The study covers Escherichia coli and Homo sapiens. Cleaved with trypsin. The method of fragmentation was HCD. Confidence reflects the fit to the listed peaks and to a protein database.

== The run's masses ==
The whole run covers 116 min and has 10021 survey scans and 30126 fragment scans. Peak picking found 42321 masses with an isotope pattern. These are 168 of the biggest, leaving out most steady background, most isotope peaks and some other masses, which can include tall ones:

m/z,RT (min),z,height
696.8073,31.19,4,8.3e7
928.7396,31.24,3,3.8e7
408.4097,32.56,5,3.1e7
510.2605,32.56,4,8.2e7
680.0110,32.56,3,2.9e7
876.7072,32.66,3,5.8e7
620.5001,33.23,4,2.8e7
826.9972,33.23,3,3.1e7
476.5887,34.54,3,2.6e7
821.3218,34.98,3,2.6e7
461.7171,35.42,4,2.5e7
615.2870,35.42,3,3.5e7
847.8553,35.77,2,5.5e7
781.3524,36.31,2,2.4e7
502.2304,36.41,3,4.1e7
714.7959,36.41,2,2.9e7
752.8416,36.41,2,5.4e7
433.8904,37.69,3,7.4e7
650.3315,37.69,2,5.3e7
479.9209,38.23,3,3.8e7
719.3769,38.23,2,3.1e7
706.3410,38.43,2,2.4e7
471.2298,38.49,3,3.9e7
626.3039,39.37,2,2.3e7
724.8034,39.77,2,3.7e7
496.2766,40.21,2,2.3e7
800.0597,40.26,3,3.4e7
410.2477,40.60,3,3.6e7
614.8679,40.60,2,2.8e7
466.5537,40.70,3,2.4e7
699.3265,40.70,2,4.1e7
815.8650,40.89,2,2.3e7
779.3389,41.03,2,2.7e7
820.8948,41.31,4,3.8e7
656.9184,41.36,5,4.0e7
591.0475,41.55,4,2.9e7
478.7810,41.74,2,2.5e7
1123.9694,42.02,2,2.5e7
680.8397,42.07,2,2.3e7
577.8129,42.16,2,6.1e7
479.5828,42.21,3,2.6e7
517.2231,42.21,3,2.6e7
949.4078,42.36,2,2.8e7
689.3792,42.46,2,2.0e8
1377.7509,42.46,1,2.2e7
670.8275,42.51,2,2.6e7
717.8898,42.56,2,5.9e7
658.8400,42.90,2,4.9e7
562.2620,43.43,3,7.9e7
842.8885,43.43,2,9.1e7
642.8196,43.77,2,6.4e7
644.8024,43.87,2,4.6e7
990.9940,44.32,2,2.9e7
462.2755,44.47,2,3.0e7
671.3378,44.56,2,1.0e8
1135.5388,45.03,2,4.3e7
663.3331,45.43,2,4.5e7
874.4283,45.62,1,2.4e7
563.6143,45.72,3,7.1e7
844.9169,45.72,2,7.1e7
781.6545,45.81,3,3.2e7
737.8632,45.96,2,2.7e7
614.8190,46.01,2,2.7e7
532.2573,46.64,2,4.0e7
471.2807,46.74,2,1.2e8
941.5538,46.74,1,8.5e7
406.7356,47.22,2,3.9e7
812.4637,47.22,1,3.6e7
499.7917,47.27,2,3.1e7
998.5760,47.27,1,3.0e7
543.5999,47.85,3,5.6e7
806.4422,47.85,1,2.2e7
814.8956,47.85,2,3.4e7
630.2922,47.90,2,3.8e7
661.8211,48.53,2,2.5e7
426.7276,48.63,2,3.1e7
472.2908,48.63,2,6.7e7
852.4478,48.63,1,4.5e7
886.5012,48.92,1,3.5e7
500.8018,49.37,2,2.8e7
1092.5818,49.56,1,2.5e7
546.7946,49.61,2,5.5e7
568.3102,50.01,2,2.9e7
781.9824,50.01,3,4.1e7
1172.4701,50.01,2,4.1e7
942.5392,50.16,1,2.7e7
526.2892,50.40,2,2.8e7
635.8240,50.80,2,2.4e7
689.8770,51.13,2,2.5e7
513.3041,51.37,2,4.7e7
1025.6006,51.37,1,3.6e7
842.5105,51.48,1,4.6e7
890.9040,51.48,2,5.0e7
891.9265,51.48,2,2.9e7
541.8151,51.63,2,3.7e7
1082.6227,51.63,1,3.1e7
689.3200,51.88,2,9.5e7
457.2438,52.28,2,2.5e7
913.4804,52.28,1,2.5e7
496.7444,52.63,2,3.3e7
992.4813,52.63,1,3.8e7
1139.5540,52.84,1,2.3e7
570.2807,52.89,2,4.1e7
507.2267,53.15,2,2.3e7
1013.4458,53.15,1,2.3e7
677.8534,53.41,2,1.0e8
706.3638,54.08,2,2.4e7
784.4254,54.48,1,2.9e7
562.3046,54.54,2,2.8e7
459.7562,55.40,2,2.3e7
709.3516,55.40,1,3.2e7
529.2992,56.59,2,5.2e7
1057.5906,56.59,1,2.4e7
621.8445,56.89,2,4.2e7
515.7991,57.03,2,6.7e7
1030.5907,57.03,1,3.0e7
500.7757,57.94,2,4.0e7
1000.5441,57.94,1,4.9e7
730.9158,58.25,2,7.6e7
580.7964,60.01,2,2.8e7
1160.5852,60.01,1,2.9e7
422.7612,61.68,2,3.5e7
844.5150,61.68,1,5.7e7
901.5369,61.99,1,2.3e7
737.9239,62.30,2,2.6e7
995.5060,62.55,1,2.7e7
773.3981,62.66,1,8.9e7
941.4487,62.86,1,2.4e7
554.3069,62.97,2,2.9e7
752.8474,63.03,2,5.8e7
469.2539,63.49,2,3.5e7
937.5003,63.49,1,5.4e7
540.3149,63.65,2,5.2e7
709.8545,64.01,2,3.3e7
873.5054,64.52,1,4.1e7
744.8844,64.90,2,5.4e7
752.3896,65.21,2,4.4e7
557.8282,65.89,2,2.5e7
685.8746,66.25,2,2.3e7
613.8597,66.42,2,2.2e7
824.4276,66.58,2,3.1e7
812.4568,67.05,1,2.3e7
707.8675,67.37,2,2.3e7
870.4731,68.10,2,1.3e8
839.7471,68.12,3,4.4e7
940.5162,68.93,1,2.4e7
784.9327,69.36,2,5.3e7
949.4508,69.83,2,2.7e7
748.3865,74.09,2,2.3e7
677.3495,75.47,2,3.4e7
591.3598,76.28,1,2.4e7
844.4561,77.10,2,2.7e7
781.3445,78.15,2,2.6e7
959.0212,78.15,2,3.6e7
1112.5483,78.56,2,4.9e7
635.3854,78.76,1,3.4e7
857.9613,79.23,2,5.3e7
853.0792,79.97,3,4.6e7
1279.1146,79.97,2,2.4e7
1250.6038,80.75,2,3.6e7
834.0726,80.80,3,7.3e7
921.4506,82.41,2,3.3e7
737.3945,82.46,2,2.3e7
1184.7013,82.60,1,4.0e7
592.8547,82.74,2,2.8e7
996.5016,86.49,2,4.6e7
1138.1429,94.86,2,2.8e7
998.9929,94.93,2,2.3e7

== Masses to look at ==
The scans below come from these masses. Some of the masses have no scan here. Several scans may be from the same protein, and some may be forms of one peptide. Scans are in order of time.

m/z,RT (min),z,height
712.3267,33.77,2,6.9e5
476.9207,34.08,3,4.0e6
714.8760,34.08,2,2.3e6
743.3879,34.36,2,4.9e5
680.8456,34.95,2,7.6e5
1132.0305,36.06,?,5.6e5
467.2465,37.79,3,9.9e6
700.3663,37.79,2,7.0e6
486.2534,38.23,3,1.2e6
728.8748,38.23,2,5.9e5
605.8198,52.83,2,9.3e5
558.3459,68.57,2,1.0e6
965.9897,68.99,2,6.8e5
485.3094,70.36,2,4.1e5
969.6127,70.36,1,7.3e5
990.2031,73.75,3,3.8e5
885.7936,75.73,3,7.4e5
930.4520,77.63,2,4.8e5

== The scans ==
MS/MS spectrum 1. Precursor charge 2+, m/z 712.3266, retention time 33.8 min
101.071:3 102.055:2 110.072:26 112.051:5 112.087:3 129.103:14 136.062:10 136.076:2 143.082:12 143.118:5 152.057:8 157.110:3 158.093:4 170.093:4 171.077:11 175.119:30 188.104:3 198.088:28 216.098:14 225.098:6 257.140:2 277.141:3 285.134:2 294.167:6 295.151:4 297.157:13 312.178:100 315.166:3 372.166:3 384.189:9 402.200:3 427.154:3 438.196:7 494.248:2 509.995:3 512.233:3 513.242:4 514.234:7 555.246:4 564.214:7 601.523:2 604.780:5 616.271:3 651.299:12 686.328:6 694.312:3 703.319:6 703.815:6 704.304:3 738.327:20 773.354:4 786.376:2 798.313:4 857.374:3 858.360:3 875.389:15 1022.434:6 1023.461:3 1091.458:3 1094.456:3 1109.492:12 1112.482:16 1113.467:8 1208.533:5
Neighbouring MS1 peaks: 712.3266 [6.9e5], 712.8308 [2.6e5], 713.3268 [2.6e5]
Explained peaks: imm. H = 110.072; imm. R-NH3 = 112.087; y1-H2O = 157.110; y1-NH3 = 158.093; y1 = 175.119; a2 = 188.104; b2-H2O = 198.088; b2 = 216.098; internal HS = 225.098; internal FH-CO = 257.140; internal FH = 285.134; y2-H2O = 294.167; y2-NH3 = 295.151; b3-H2O = 297.157; y2 = 312.178; b3 = 315.166; internal SFH = 372.166; b4-H2O = 384.189; b4 = 402.200; y7++ = 438.196; y4 = 514.234; y9++ = 555.246; y10++ = 604.780; b11-H2O++ = 616.271; y5 = 651.299; b6 = 686.328; p-H2O++ = 703.319; p-NH3++ = 703.815; y6 = 738.327; b7 = 773.354; y7-H2O = 857.374; y7-NH3 = 858.360; y7 = 875.389; y9-H2O = 1091.458; b10-H2O = 1094.456; y9 = 1109.492; b10 = 1112.482
ID: [+57.0215]-GTVSFHSHSDHR 0.70
Source protein: Cold shock domain-containing protein E1 (CSDE1, O75534, Homo sapiens), if the peptide is right

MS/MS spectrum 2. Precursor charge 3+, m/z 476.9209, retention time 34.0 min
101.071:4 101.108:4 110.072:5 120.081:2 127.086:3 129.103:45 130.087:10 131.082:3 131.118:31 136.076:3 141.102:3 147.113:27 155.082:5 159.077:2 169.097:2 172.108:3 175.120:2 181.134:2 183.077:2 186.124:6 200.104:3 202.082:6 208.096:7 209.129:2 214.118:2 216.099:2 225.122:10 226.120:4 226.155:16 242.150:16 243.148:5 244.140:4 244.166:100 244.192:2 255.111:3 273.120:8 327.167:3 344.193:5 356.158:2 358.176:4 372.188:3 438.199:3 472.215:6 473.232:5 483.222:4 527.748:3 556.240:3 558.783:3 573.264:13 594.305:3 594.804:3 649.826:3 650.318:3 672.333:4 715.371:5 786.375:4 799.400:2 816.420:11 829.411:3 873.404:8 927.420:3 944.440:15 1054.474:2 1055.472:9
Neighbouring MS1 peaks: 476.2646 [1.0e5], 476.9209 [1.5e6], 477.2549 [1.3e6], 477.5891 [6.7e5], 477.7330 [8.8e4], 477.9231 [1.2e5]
Explained peaks: imm. Q = 101.071; imm. K = 101.108; y1-H2O = 129.103; y1-NH3 = 130.087; y1 = 147.113; b2-NH3 = 225.122; y2-H2O = 226.155; b2 = 242.150; y2 = 244.166; internal ASN-H2O = 255.111; internal ASN = 273.120; internal TNK = 344.193; internal ASNV = 372.188; internal NKND = 472.215; y4 = 473.232; y10++ = 558.783; y11++ = 594.305; y11++ iso1 = 594.804; y12-NH3++ = 649.826; y6 = 715.371; y7-NH3 = 799.400; y7 = 816.420
ID: LQASNVTNKNDPK 0.99
Source protein: RNA-binding protein Raly (RALY, Q9UKM9, Homo sapiens)

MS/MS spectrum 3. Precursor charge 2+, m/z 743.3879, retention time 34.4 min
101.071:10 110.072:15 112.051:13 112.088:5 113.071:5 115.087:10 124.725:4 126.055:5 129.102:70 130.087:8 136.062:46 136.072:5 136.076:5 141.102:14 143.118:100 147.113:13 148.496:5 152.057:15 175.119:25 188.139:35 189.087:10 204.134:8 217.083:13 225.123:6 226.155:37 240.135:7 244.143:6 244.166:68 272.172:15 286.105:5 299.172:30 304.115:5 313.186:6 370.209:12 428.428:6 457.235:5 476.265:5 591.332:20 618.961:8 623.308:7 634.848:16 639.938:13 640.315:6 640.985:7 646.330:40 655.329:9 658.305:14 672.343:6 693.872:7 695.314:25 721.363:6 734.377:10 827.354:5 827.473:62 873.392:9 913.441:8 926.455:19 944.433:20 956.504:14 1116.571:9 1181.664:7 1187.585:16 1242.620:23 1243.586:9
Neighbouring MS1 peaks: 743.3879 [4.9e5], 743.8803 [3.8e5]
Explained peaks: imm. Q = 101.071; y1-H2O = 129.102; y1-NH3 = 130.087; a1 = 143.118; y1 = 147.113; y2-H2O = 226.155; y2 = 244.166; b2 = 299.172; b3 = 370.209; b4 = 457.235; p-H2O++ = 734.377; y10 = 1116.571; y11 = 1187.585; b11 = 1242.620
ID: [+57.0215]-LQASNVTNKNDPK 0.40
Source protein: RNA-binding protein Raly (RALY, Q9UKM9, Homo sapiens), if the peptide is right

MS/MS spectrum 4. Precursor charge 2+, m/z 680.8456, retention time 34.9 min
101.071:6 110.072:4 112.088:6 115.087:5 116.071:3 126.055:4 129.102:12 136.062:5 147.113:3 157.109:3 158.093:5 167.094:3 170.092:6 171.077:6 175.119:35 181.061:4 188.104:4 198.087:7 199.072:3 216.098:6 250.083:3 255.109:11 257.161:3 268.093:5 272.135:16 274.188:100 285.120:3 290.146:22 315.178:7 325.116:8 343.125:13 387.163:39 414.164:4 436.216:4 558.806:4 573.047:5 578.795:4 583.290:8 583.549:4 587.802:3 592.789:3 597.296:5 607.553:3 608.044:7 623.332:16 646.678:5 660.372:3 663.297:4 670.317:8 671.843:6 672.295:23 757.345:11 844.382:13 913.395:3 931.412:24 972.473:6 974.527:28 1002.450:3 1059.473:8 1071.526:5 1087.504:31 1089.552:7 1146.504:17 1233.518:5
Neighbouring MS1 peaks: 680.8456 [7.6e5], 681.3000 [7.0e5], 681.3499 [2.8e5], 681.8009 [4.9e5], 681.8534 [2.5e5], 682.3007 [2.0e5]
Explained peaks: imm. R-NH3 = 112.088; y1-H2O = 157.109; y1-NH3 = 158.093; y1 = 175.119; b2-NH3 = 255.109; y2-NH3 = 257.161; b2 = 272.135; y2 = 274.188; b3 = 387.163; b8++ = 436.216; y11++ = 623.332; y6 = 660.372; p-H2O++ = 671.843; b9 = 972.473; y9 = 974.527; b10 = 1087.504; y10 = 1089.552
ID: DRN[+0.9840]GKEVATDVR 0.99
Source protein: Cold shock domain-containing protein E1 (CSDE1, O75534, Homo sapiens)

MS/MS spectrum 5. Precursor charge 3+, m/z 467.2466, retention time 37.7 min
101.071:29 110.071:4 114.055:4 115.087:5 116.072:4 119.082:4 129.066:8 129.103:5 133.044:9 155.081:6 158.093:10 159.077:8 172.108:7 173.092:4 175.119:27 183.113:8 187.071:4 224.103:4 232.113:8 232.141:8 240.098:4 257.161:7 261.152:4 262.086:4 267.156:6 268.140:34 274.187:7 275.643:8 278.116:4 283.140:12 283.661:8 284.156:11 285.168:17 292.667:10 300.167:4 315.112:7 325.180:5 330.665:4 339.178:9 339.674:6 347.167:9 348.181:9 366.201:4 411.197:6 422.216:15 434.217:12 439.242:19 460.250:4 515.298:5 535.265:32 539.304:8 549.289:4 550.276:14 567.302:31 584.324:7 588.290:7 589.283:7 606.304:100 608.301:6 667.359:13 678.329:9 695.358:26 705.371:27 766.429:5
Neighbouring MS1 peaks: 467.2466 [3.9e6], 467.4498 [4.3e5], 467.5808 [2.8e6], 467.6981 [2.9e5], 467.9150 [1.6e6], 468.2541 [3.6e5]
Explained peaks: a1 = 101.071; imm. C(cam) = 133.044; internal PG = 155.081; y1-NH3 = 158.093; internal AT = 173.092; y1 = 175.119; y2-NH3 = 257.161; internal TC[+57.0215] = 262.086; b2-H2O = 267.156; y4++ = 268.140; y2 = 274.187; b5-NH3++ = 275.643; internal PGQ = 283.140; b5++ = 284.156; b2 = 285.168; b6-H2O++ = 339.178; b6-NH3++ = 339.674; b6++ = 348.181; internal PGQQ = 411.197; b4-NH3 = 422.216; y3 = 434.217; b4 = 439.242; y4 = 535.265; a5 = 539.304; b5-H2O = 549.289; b5-NH3 = 550.276; b5 = 567.302; y5-H2O = 588.290; y5-NH3 = 589.283; y5 = 606.304; b6-NH3 = 678.329; b6 = 695.358; y6 = 705.371
ID: QRPGQQVATC[+57.0215]VR 0.99
Source protein: Cold shock domain-containing protein E1 (CSDE1, O75534, Homo sapiens)

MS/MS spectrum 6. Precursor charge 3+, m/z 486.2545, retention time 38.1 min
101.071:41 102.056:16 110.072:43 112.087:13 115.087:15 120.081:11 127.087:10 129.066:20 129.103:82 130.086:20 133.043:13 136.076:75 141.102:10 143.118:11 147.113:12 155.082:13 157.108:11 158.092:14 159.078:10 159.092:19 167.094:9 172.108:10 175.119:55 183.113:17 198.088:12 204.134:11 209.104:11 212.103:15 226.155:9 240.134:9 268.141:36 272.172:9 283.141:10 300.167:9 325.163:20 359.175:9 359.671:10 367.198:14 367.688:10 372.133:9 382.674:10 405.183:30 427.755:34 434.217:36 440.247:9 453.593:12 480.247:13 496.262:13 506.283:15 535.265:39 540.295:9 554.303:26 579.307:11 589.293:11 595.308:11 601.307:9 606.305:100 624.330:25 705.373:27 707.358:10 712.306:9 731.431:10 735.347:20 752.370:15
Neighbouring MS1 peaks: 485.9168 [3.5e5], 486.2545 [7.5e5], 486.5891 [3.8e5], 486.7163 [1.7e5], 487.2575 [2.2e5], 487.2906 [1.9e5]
Compared with scan 5, this peptide measures about 57.02 Da heavier. Shared peaks include scan 5's y1, y3, y4, y4++, y5 and y6. Moved by the same mass: scan 5's b4 to 496.262, b5 to 624.330, b6 to 752.370.
Explained peaks: imm. Q = 101.071; imm. R-NH3 = 112.087; imm. C(cam) = 133.043; y1-H2O = 157.108; a1 = 158.092; y1 = 175.119; y4++ = 268.141; internal PGQ = 283.141; b2-NH3 = 325.163; b6-H2O++ = 367.688; y3 = 434.217; p-H2O+++ = 480.247; b4 = 496.262; y4 = 535.265; y5 = 606.305; b5 = 624.330; y6 = 705.373; b6-NH3 = 735.347; b6 = 752.370
ID: [+57.0215]-QRPGQQVATC[+57.0215]VR 0.70
Source protein: Cold shock domain-containing protein E1 (CSDE1, O75534, Homo sapiens), if the peptide is right

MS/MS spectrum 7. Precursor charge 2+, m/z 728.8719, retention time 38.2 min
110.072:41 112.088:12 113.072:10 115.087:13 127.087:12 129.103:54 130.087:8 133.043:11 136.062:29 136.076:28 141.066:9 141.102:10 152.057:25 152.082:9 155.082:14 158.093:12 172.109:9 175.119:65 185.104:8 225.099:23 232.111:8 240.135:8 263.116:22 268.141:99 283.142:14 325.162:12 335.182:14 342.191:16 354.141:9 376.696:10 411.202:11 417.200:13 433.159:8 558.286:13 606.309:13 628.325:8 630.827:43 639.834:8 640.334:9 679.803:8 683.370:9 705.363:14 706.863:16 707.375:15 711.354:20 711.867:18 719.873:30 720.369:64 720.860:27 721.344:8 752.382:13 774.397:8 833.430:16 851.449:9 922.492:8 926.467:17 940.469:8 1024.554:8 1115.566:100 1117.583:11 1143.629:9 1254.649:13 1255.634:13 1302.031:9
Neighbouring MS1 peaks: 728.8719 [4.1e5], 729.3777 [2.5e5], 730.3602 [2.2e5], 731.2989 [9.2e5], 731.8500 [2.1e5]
Relative to scan 5, the neutral mass is about 57.01 Da heavier. The peaks in common include scan 5's y1, y5 and y6. Shifted by that mass, divided by the ion's charge: scan 5's b6 to 752.382, b6++ to 376.696.
Explained peaks: imm. R-NH3 = 112.088; imm. C(cam) = 133.043; a1 = 158.093; y1 = 175.119; internal PGQ = 283.142; b2-NH3 = 325.162; b2 = 342.191; b6++ = 376.696; internal PGQQ = 411.202; y3-NH3 = 417.200; y10++ = 558.286; y5 = 606.309; y6 = 705.363; p-H2O++ = 719.873; p-NH3++ = 720.369; b6 = 752.382; y7 = 833.430; b7 = 851.449; b8 = 922.492; y10 = 1115.566; y11-NH3 = 1254.649
ID: [+57.0215]-QRPGQQVATC[+57.0215]VR 0.70
Source protein: Cold shock domain-containing protein E1 (CSDE1, O75534, Homo sapiens), if the peptide is right

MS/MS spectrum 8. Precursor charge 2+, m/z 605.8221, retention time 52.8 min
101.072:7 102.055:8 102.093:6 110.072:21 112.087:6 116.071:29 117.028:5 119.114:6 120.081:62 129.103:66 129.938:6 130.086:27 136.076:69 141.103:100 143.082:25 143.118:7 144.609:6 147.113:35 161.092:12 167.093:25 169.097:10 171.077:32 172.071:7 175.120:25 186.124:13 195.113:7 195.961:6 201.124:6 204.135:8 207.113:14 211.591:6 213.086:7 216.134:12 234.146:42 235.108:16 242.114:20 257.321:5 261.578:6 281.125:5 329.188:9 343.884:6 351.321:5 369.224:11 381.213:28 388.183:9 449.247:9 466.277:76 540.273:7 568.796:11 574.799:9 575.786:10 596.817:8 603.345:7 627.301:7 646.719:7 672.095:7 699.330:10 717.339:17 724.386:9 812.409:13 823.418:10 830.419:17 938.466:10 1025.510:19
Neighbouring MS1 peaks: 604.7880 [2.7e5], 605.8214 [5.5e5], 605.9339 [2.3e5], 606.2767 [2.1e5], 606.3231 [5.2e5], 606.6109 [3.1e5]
Explained peaks: imm. E = 102.055; imm. F = 120.081; y1-H2O = 129.103; y1-NH3 = 130.086; y1 = 147.113; y2-H2O = 216.134; y2 = 234.146; y3 = 381.213; b3 = 388.183; p-H2O++ = 596.817; b6-H2O = 699.330; b6 = 717.339; y6 = 724.386; b7-H2O = 812.409; b7 = 830.419; y9 = 1025.510
ID: K[+57.0215]SDVETIFSK 0.60 / [+57.0215]-KSDVETIFSK 0.30
Positional isomers that this scan does not fully resolve.
Source protein: RNA-binding protein Raly (RALY, Q9UKM9, Homo sapiens)

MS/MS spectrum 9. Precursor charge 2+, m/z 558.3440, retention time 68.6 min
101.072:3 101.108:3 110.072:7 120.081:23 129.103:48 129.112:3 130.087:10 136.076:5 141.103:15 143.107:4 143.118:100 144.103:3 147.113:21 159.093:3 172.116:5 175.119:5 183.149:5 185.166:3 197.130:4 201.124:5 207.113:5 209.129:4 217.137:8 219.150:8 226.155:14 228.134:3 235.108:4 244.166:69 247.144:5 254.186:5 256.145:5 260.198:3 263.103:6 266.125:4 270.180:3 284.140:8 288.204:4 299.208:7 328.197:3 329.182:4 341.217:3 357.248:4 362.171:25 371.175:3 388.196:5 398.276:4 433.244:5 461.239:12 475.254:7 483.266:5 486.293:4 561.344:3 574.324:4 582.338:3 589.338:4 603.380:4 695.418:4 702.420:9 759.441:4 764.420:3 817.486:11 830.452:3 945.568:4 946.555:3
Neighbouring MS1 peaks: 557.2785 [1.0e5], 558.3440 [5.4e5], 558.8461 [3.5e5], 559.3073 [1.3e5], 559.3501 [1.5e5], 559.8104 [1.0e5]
Explained peaks: imm. K = 101.108; imm. F = 120.081; y1-H2O = 129.103; y1-NH3 = 130.087; a1 = 143.118; y1 = 147.113; internal FV-CO = 219.150; y2-H2O = 226.155; internal DF-CO = 235.108; y2 = 244.166; internal FV = 247.144; internal DF = 263.103; b2 = 299.208; y3 = 357.248; internal VDF = 362.171; b3 = 398.276; internal VDFV = 461.239; internal DFVI = 475.254; y5 = 603.380; b6 = 759.441; y7 = 817.486; y8 = 945.568
ID: [+57.0215]-IKVDFVIPK 0.90
Source protein: Cold shock domain-containing protein E1 (CSDE1, O75534, Homo sapiens)

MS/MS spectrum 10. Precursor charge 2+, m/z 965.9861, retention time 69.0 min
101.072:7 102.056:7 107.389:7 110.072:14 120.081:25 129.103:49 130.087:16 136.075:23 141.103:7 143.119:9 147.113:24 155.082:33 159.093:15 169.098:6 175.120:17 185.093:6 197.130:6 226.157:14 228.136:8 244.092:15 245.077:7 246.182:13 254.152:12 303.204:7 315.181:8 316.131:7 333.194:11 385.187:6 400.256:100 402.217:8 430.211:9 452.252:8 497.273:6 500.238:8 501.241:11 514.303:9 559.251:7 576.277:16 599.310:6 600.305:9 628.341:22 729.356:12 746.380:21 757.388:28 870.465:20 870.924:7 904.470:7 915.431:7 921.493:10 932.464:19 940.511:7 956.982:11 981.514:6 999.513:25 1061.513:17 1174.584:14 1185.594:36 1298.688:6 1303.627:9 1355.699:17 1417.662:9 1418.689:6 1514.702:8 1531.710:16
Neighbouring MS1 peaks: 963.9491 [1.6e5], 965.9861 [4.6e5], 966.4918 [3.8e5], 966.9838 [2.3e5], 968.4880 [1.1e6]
Explained peaks: imm. E = 102.056; imm. F = 120.081; y1-H2O = 129.103; y1-NH3 = 130.087; y1 = 147.113; internal PG = 155.082; imm. W = 159.093; b2-NH3 = 169.098; internal NE = 244.092; y2 = 246.182; internal PGV = 254.152; y3 = 303.204; b3-H2O = 315.181; internal WE = 316.131; b3 = 333.194; y4 = 400.256; b4-NH3 = 430.211; y5-NH3 = 497.273; y5 = 514.303; b5-NH3 = 559.251; b5 = 576.277; y6 = 628.341; b7-NH3 = 729.356; b7 = 746.380; y7 = 757.388; y8 = 870.465; a8 = 904.470; b8-NH3 = 915.431; b8 = 932.464; p-H2O++ = 956.982; y9-H2O = 981.514; y9 = 999.513; b9 = 1061.513; b10 = 1174.584; y10 = 1185.594; y11 = 1298.688; b11 = 1303.627; y12 = 1355.699; b12 = 1417.662; b13-NH3 = 1514.702; b13 = 1531.710
ID: KGFNEGLWEIENNPGVK 0.99
Source protein: Hepatoma-derived growth factor-related protein 3 (HDGFL3, Q9Y3E1, Homo sapiens)

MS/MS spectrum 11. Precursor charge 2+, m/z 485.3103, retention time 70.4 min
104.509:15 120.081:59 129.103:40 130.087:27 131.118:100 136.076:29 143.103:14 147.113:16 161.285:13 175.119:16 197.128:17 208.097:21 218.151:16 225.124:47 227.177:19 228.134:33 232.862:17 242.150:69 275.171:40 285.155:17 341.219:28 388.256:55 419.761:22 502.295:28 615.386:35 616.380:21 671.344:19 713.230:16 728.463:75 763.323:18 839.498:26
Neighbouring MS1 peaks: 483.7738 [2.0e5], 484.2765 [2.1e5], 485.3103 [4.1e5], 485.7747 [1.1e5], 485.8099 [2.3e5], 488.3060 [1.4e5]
Explained peaks: y1-H2O = 129.103; y1-NH3 = 130.087; y1 = 147.113; y2 = 218.151; b2-NH3 = 225.124; internal IL = 227.177; internal LN = 228.134; b2 = 242.150; y3 = 275.171; internal NLG = 285.155; internal ILN = 341.219; y4 = 388.256; y5 = 502.295; y6 = 615.386; y7 = 728.463; y8-NH3 = 839.498
ID: LQILNLGAK 0.99
Source protein: AP-3 complex subunit beta-1 (AP3B1, O00203, Homo sapiens)

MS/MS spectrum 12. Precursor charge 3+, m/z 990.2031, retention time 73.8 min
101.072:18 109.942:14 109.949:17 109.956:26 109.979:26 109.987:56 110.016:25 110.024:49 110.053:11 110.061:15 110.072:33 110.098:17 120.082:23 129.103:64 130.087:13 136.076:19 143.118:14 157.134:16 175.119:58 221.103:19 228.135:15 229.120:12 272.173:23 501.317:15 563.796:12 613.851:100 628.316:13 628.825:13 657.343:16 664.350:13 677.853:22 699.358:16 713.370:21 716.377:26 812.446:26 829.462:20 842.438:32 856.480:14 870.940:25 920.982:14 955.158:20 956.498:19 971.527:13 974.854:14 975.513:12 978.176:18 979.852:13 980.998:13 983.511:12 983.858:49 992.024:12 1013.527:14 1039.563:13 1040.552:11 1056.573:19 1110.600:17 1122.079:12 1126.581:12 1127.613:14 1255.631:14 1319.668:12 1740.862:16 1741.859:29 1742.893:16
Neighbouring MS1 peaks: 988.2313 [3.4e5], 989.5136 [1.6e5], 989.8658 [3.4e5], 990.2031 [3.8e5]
Explained peaks: imm. Q = 101.072; a2 = 157.134; y1 = 175.119; internal NI = 228.135; y2 = 272.173; b10++ = 563.796; y12++ = 613.851; b11++ = 628.316; b12++ = 677.853; y7-NH3 = 699.358; b13++ = 713.370; y7 = 716.377; y8-NH3 = 812.446; y8 = 829.462; y17++ = 856.480; b16++ = 870.940; y18++ = 920.982; y19++ = 956.498; p-H2O+++ = 983.511; p-NH3+++ = 983.858; y20++ = 992.024; y10-NH3 = 1039.563; y10 = 1056.573; y11-NH3 = 1110.600; b10 = 1126.581; y11 = 1127.613; b11 = 1255.631; b16 = 1740.862; b16 iso1 = 1741.859
ID: ALKEQREEAAEVASLDVANIISGSGRPR as its M+2 isotope 0.90
Source protein: HIRA-interacting protein 3 (HIRIP3, Q9BW71, Homo sapiens)

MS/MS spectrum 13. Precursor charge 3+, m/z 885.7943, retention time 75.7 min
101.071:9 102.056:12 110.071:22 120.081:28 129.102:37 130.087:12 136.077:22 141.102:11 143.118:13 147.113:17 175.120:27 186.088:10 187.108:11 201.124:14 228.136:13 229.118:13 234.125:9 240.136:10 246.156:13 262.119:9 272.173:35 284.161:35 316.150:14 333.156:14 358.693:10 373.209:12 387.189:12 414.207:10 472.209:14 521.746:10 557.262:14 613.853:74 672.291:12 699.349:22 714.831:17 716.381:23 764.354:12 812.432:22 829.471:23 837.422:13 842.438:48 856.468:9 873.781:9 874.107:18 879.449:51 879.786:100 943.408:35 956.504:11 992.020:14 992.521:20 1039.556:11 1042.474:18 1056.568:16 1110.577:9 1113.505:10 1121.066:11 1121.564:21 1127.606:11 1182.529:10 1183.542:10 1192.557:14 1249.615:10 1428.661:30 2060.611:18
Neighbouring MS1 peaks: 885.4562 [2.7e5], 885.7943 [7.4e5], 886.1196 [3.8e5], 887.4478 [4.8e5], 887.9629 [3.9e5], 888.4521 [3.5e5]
Explained peaks: imm. Q = 101.071; a1 = 102.056; y1 = 175.120; internal AN = 186.088; internal SL = 201.124; internal NI = 228.136; internal EV = 229.118; y2 = 272.173; internal SLD = 316.150; y7++ = 358.693; internal EVAS = 387.189; b3 = 414.207; b8++ = 472.209; b9++ = 521.746; b10++ = 557.262; y12++ = 613.853; b5 = 672.291; y7-NH3 = 699.349; b13++ = 714.831; y7 = 716.381; b14++ = 764.354; y8-NH3 = 812.432; y8 = 829.471; y24+++ = 842.438; y17++ = 856.468; p-H2O+++ = 879.449; p-NH3+++ = 879.786; b8 = 943.408; y19++ = 956.504; y20++ = 992.020; y20++ iso1 = 992.521; y10-NH3 = 1039.556; b9 = 1042.474; y21++ = 1056.568; b10 = 1113.505; y22++ = 1121.066; y22++ iso1 = 1121.564; y11 = 1127.606; b11-H2O = 1182.529; b11-NH3 = 1183.542; b13 = 1428.661
ID: EQREEAAEVASLDVANIISGSGRPR as its M+1 isotope 0.99
Source protein: HIRA-interacting protein 3 (HIRIP3, Q9BW71, Homo sapiens)

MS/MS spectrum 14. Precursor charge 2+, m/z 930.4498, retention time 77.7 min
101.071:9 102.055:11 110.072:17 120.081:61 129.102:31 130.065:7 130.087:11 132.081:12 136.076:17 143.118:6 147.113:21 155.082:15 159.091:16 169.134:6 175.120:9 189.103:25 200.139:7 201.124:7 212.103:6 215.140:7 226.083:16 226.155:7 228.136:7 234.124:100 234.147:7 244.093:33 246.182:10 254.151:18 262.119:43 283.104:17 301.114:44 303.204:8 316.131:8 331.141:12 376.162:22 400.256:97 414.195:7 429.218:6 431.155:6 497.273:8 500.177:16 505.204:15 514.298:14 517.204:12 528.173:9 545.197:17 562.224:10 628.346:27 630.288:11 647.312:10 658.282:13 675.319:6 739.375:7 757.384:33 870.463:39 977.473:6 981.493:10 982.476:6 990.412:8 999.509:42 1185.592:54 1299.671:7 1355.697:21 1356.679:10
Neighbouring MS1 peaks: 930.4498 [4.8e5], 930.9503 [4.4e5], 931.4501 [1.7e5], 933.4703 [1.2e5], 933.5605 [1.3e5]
Relative to scan 10, the neutral mass is about 71.07 Da lighter. Recurring here: scan 10's y4, y5, y6, y7, y8, y9, y10 and y12. Moved by the same mass: scan 10's b3 to 262.119 (b2 here), b5 to 505.204 (b4 here), b7 to 675.319 (b6 here).
Explained peaks: imm. E = 102.055; imm. F = 120.081; y1-H2O = 129.102; y1-NH3 = 130.087; y1 = 147.113; internal PG = 155.082; imm. W = 159.091; internal NP = 212.103; internal NE-H2O = 226.083; a2 = 234.124; internal NE = 244.093; y2 = 246.182; internal PGV = 254.151; b2 = 262.119; internal NEG-H2O = 283.104; internal NEG = 301.114; y3 = 303.204; internal WE = 316.131; b3 = 376.162; y4 = 400.256; internal NEGL = 414.195; y5-NH3 = 497.273; b4 = 505.204; y5 = 514.298; b5-NH3 = 545.197; b5 = 562.224; y6 = 628.346; a6 = 647.312; b6-NH3 = 658.282; b6 = 675.319; y7-H2O = 739.375; y7 = 757.384; y8 = 870.463; y9-H2O = 981.493; y9-NH3 = 982.476; y9 = 999.509; y10 = 1185.592; y12 = 1355.697
ID: [+57.0215]-GFNEGLWEIENNPGVK 0.65
Source protein: Hepatoma-derived growth factor-related protein 3 (HDGFL3, Q9Y3E1, Homo sapiens), if the peptide is right

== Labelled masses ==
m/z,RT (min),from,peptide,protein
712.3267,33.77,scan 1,[+57.0215]-GTVSFHSHSDHR (uncertain),"CSDE1, if the peptide is right"
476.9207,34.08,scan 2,LQASNVTNKNDPK,RALY
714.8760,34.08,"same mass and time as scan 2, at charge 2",LQASNVTNKNDPK,RALY
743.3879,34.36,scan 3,[+57.0215]-LQASNVTNKNDPK (only a guess),"RALY, if the peptide is right"
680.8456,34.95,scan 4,DRN[+0.9840]GKEVATDVR,CSDE1
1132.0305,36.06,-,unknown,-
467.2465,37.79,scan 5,QRPGQQVATC[+57.0215]VR,CSDE1
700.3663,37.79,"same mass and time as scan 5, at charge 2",QRPGQQVATC[+57.0215]VR,CSDE1
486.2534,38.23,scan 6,[+57.0215]-QRPGQQVATC[+57.0215]VR (uncertain),"CSDE1, if the peptide is right"
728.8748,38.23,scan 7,[+57.0215]-QRPGQQVATC[+57.0215]VR (uncertain),"CSDE1, if the peptide is right"
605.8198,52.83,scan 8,K[+57.0215]SDVETIFSK (site uncertain),RALY
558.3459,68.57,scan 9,[+57.0215]-IKVDFVIPK,CSDE1
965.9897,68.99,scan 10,KGFNEGLWEIENNPGVK,HDGFL3
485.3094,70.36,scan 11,LQILNLGAK,AP3B1
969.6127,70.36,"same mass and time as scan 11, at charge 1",LQILNLGAK,AP3B1
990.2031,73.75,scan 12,ALKEQREEAAEVASLDVANIISGSGRPR as its M+2 isotope,HIRIP3
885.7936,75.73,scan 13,EQREEAAEVASLDVANIISGSGRPR as its M+1 isotope,HIRIP3
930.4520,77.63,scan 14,[+57.0215]-GFNEGLWEIENNPGVK (uncertain),"HDGFL3, if the peptide is right"

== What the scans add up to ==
- Scans 2 and 8: 2 peptides of RNA-binding protein Raly (RALY, Q9UKM9, Homo sapiens). These scans cover residues 5-17 and 35-44 of its 306 residues. Scan 3 may belong here too.
- Scans 4, 5 and 9: 3 peptides of Cold shock domain-containing protein E1 (CSDE1, O75534, Homo sapiens). These scans cover residues 235-246, 287-295 and 497-508 of its 798 residues. Scans 1, 6 and 7 may belong here too.
- Scans 12 and 13: 2 peptides of HIRA-interacting protein 3 (HIRIP3, Q9BW71, Homo sapiens). These scans cover residues 479-506 of its 556 residues.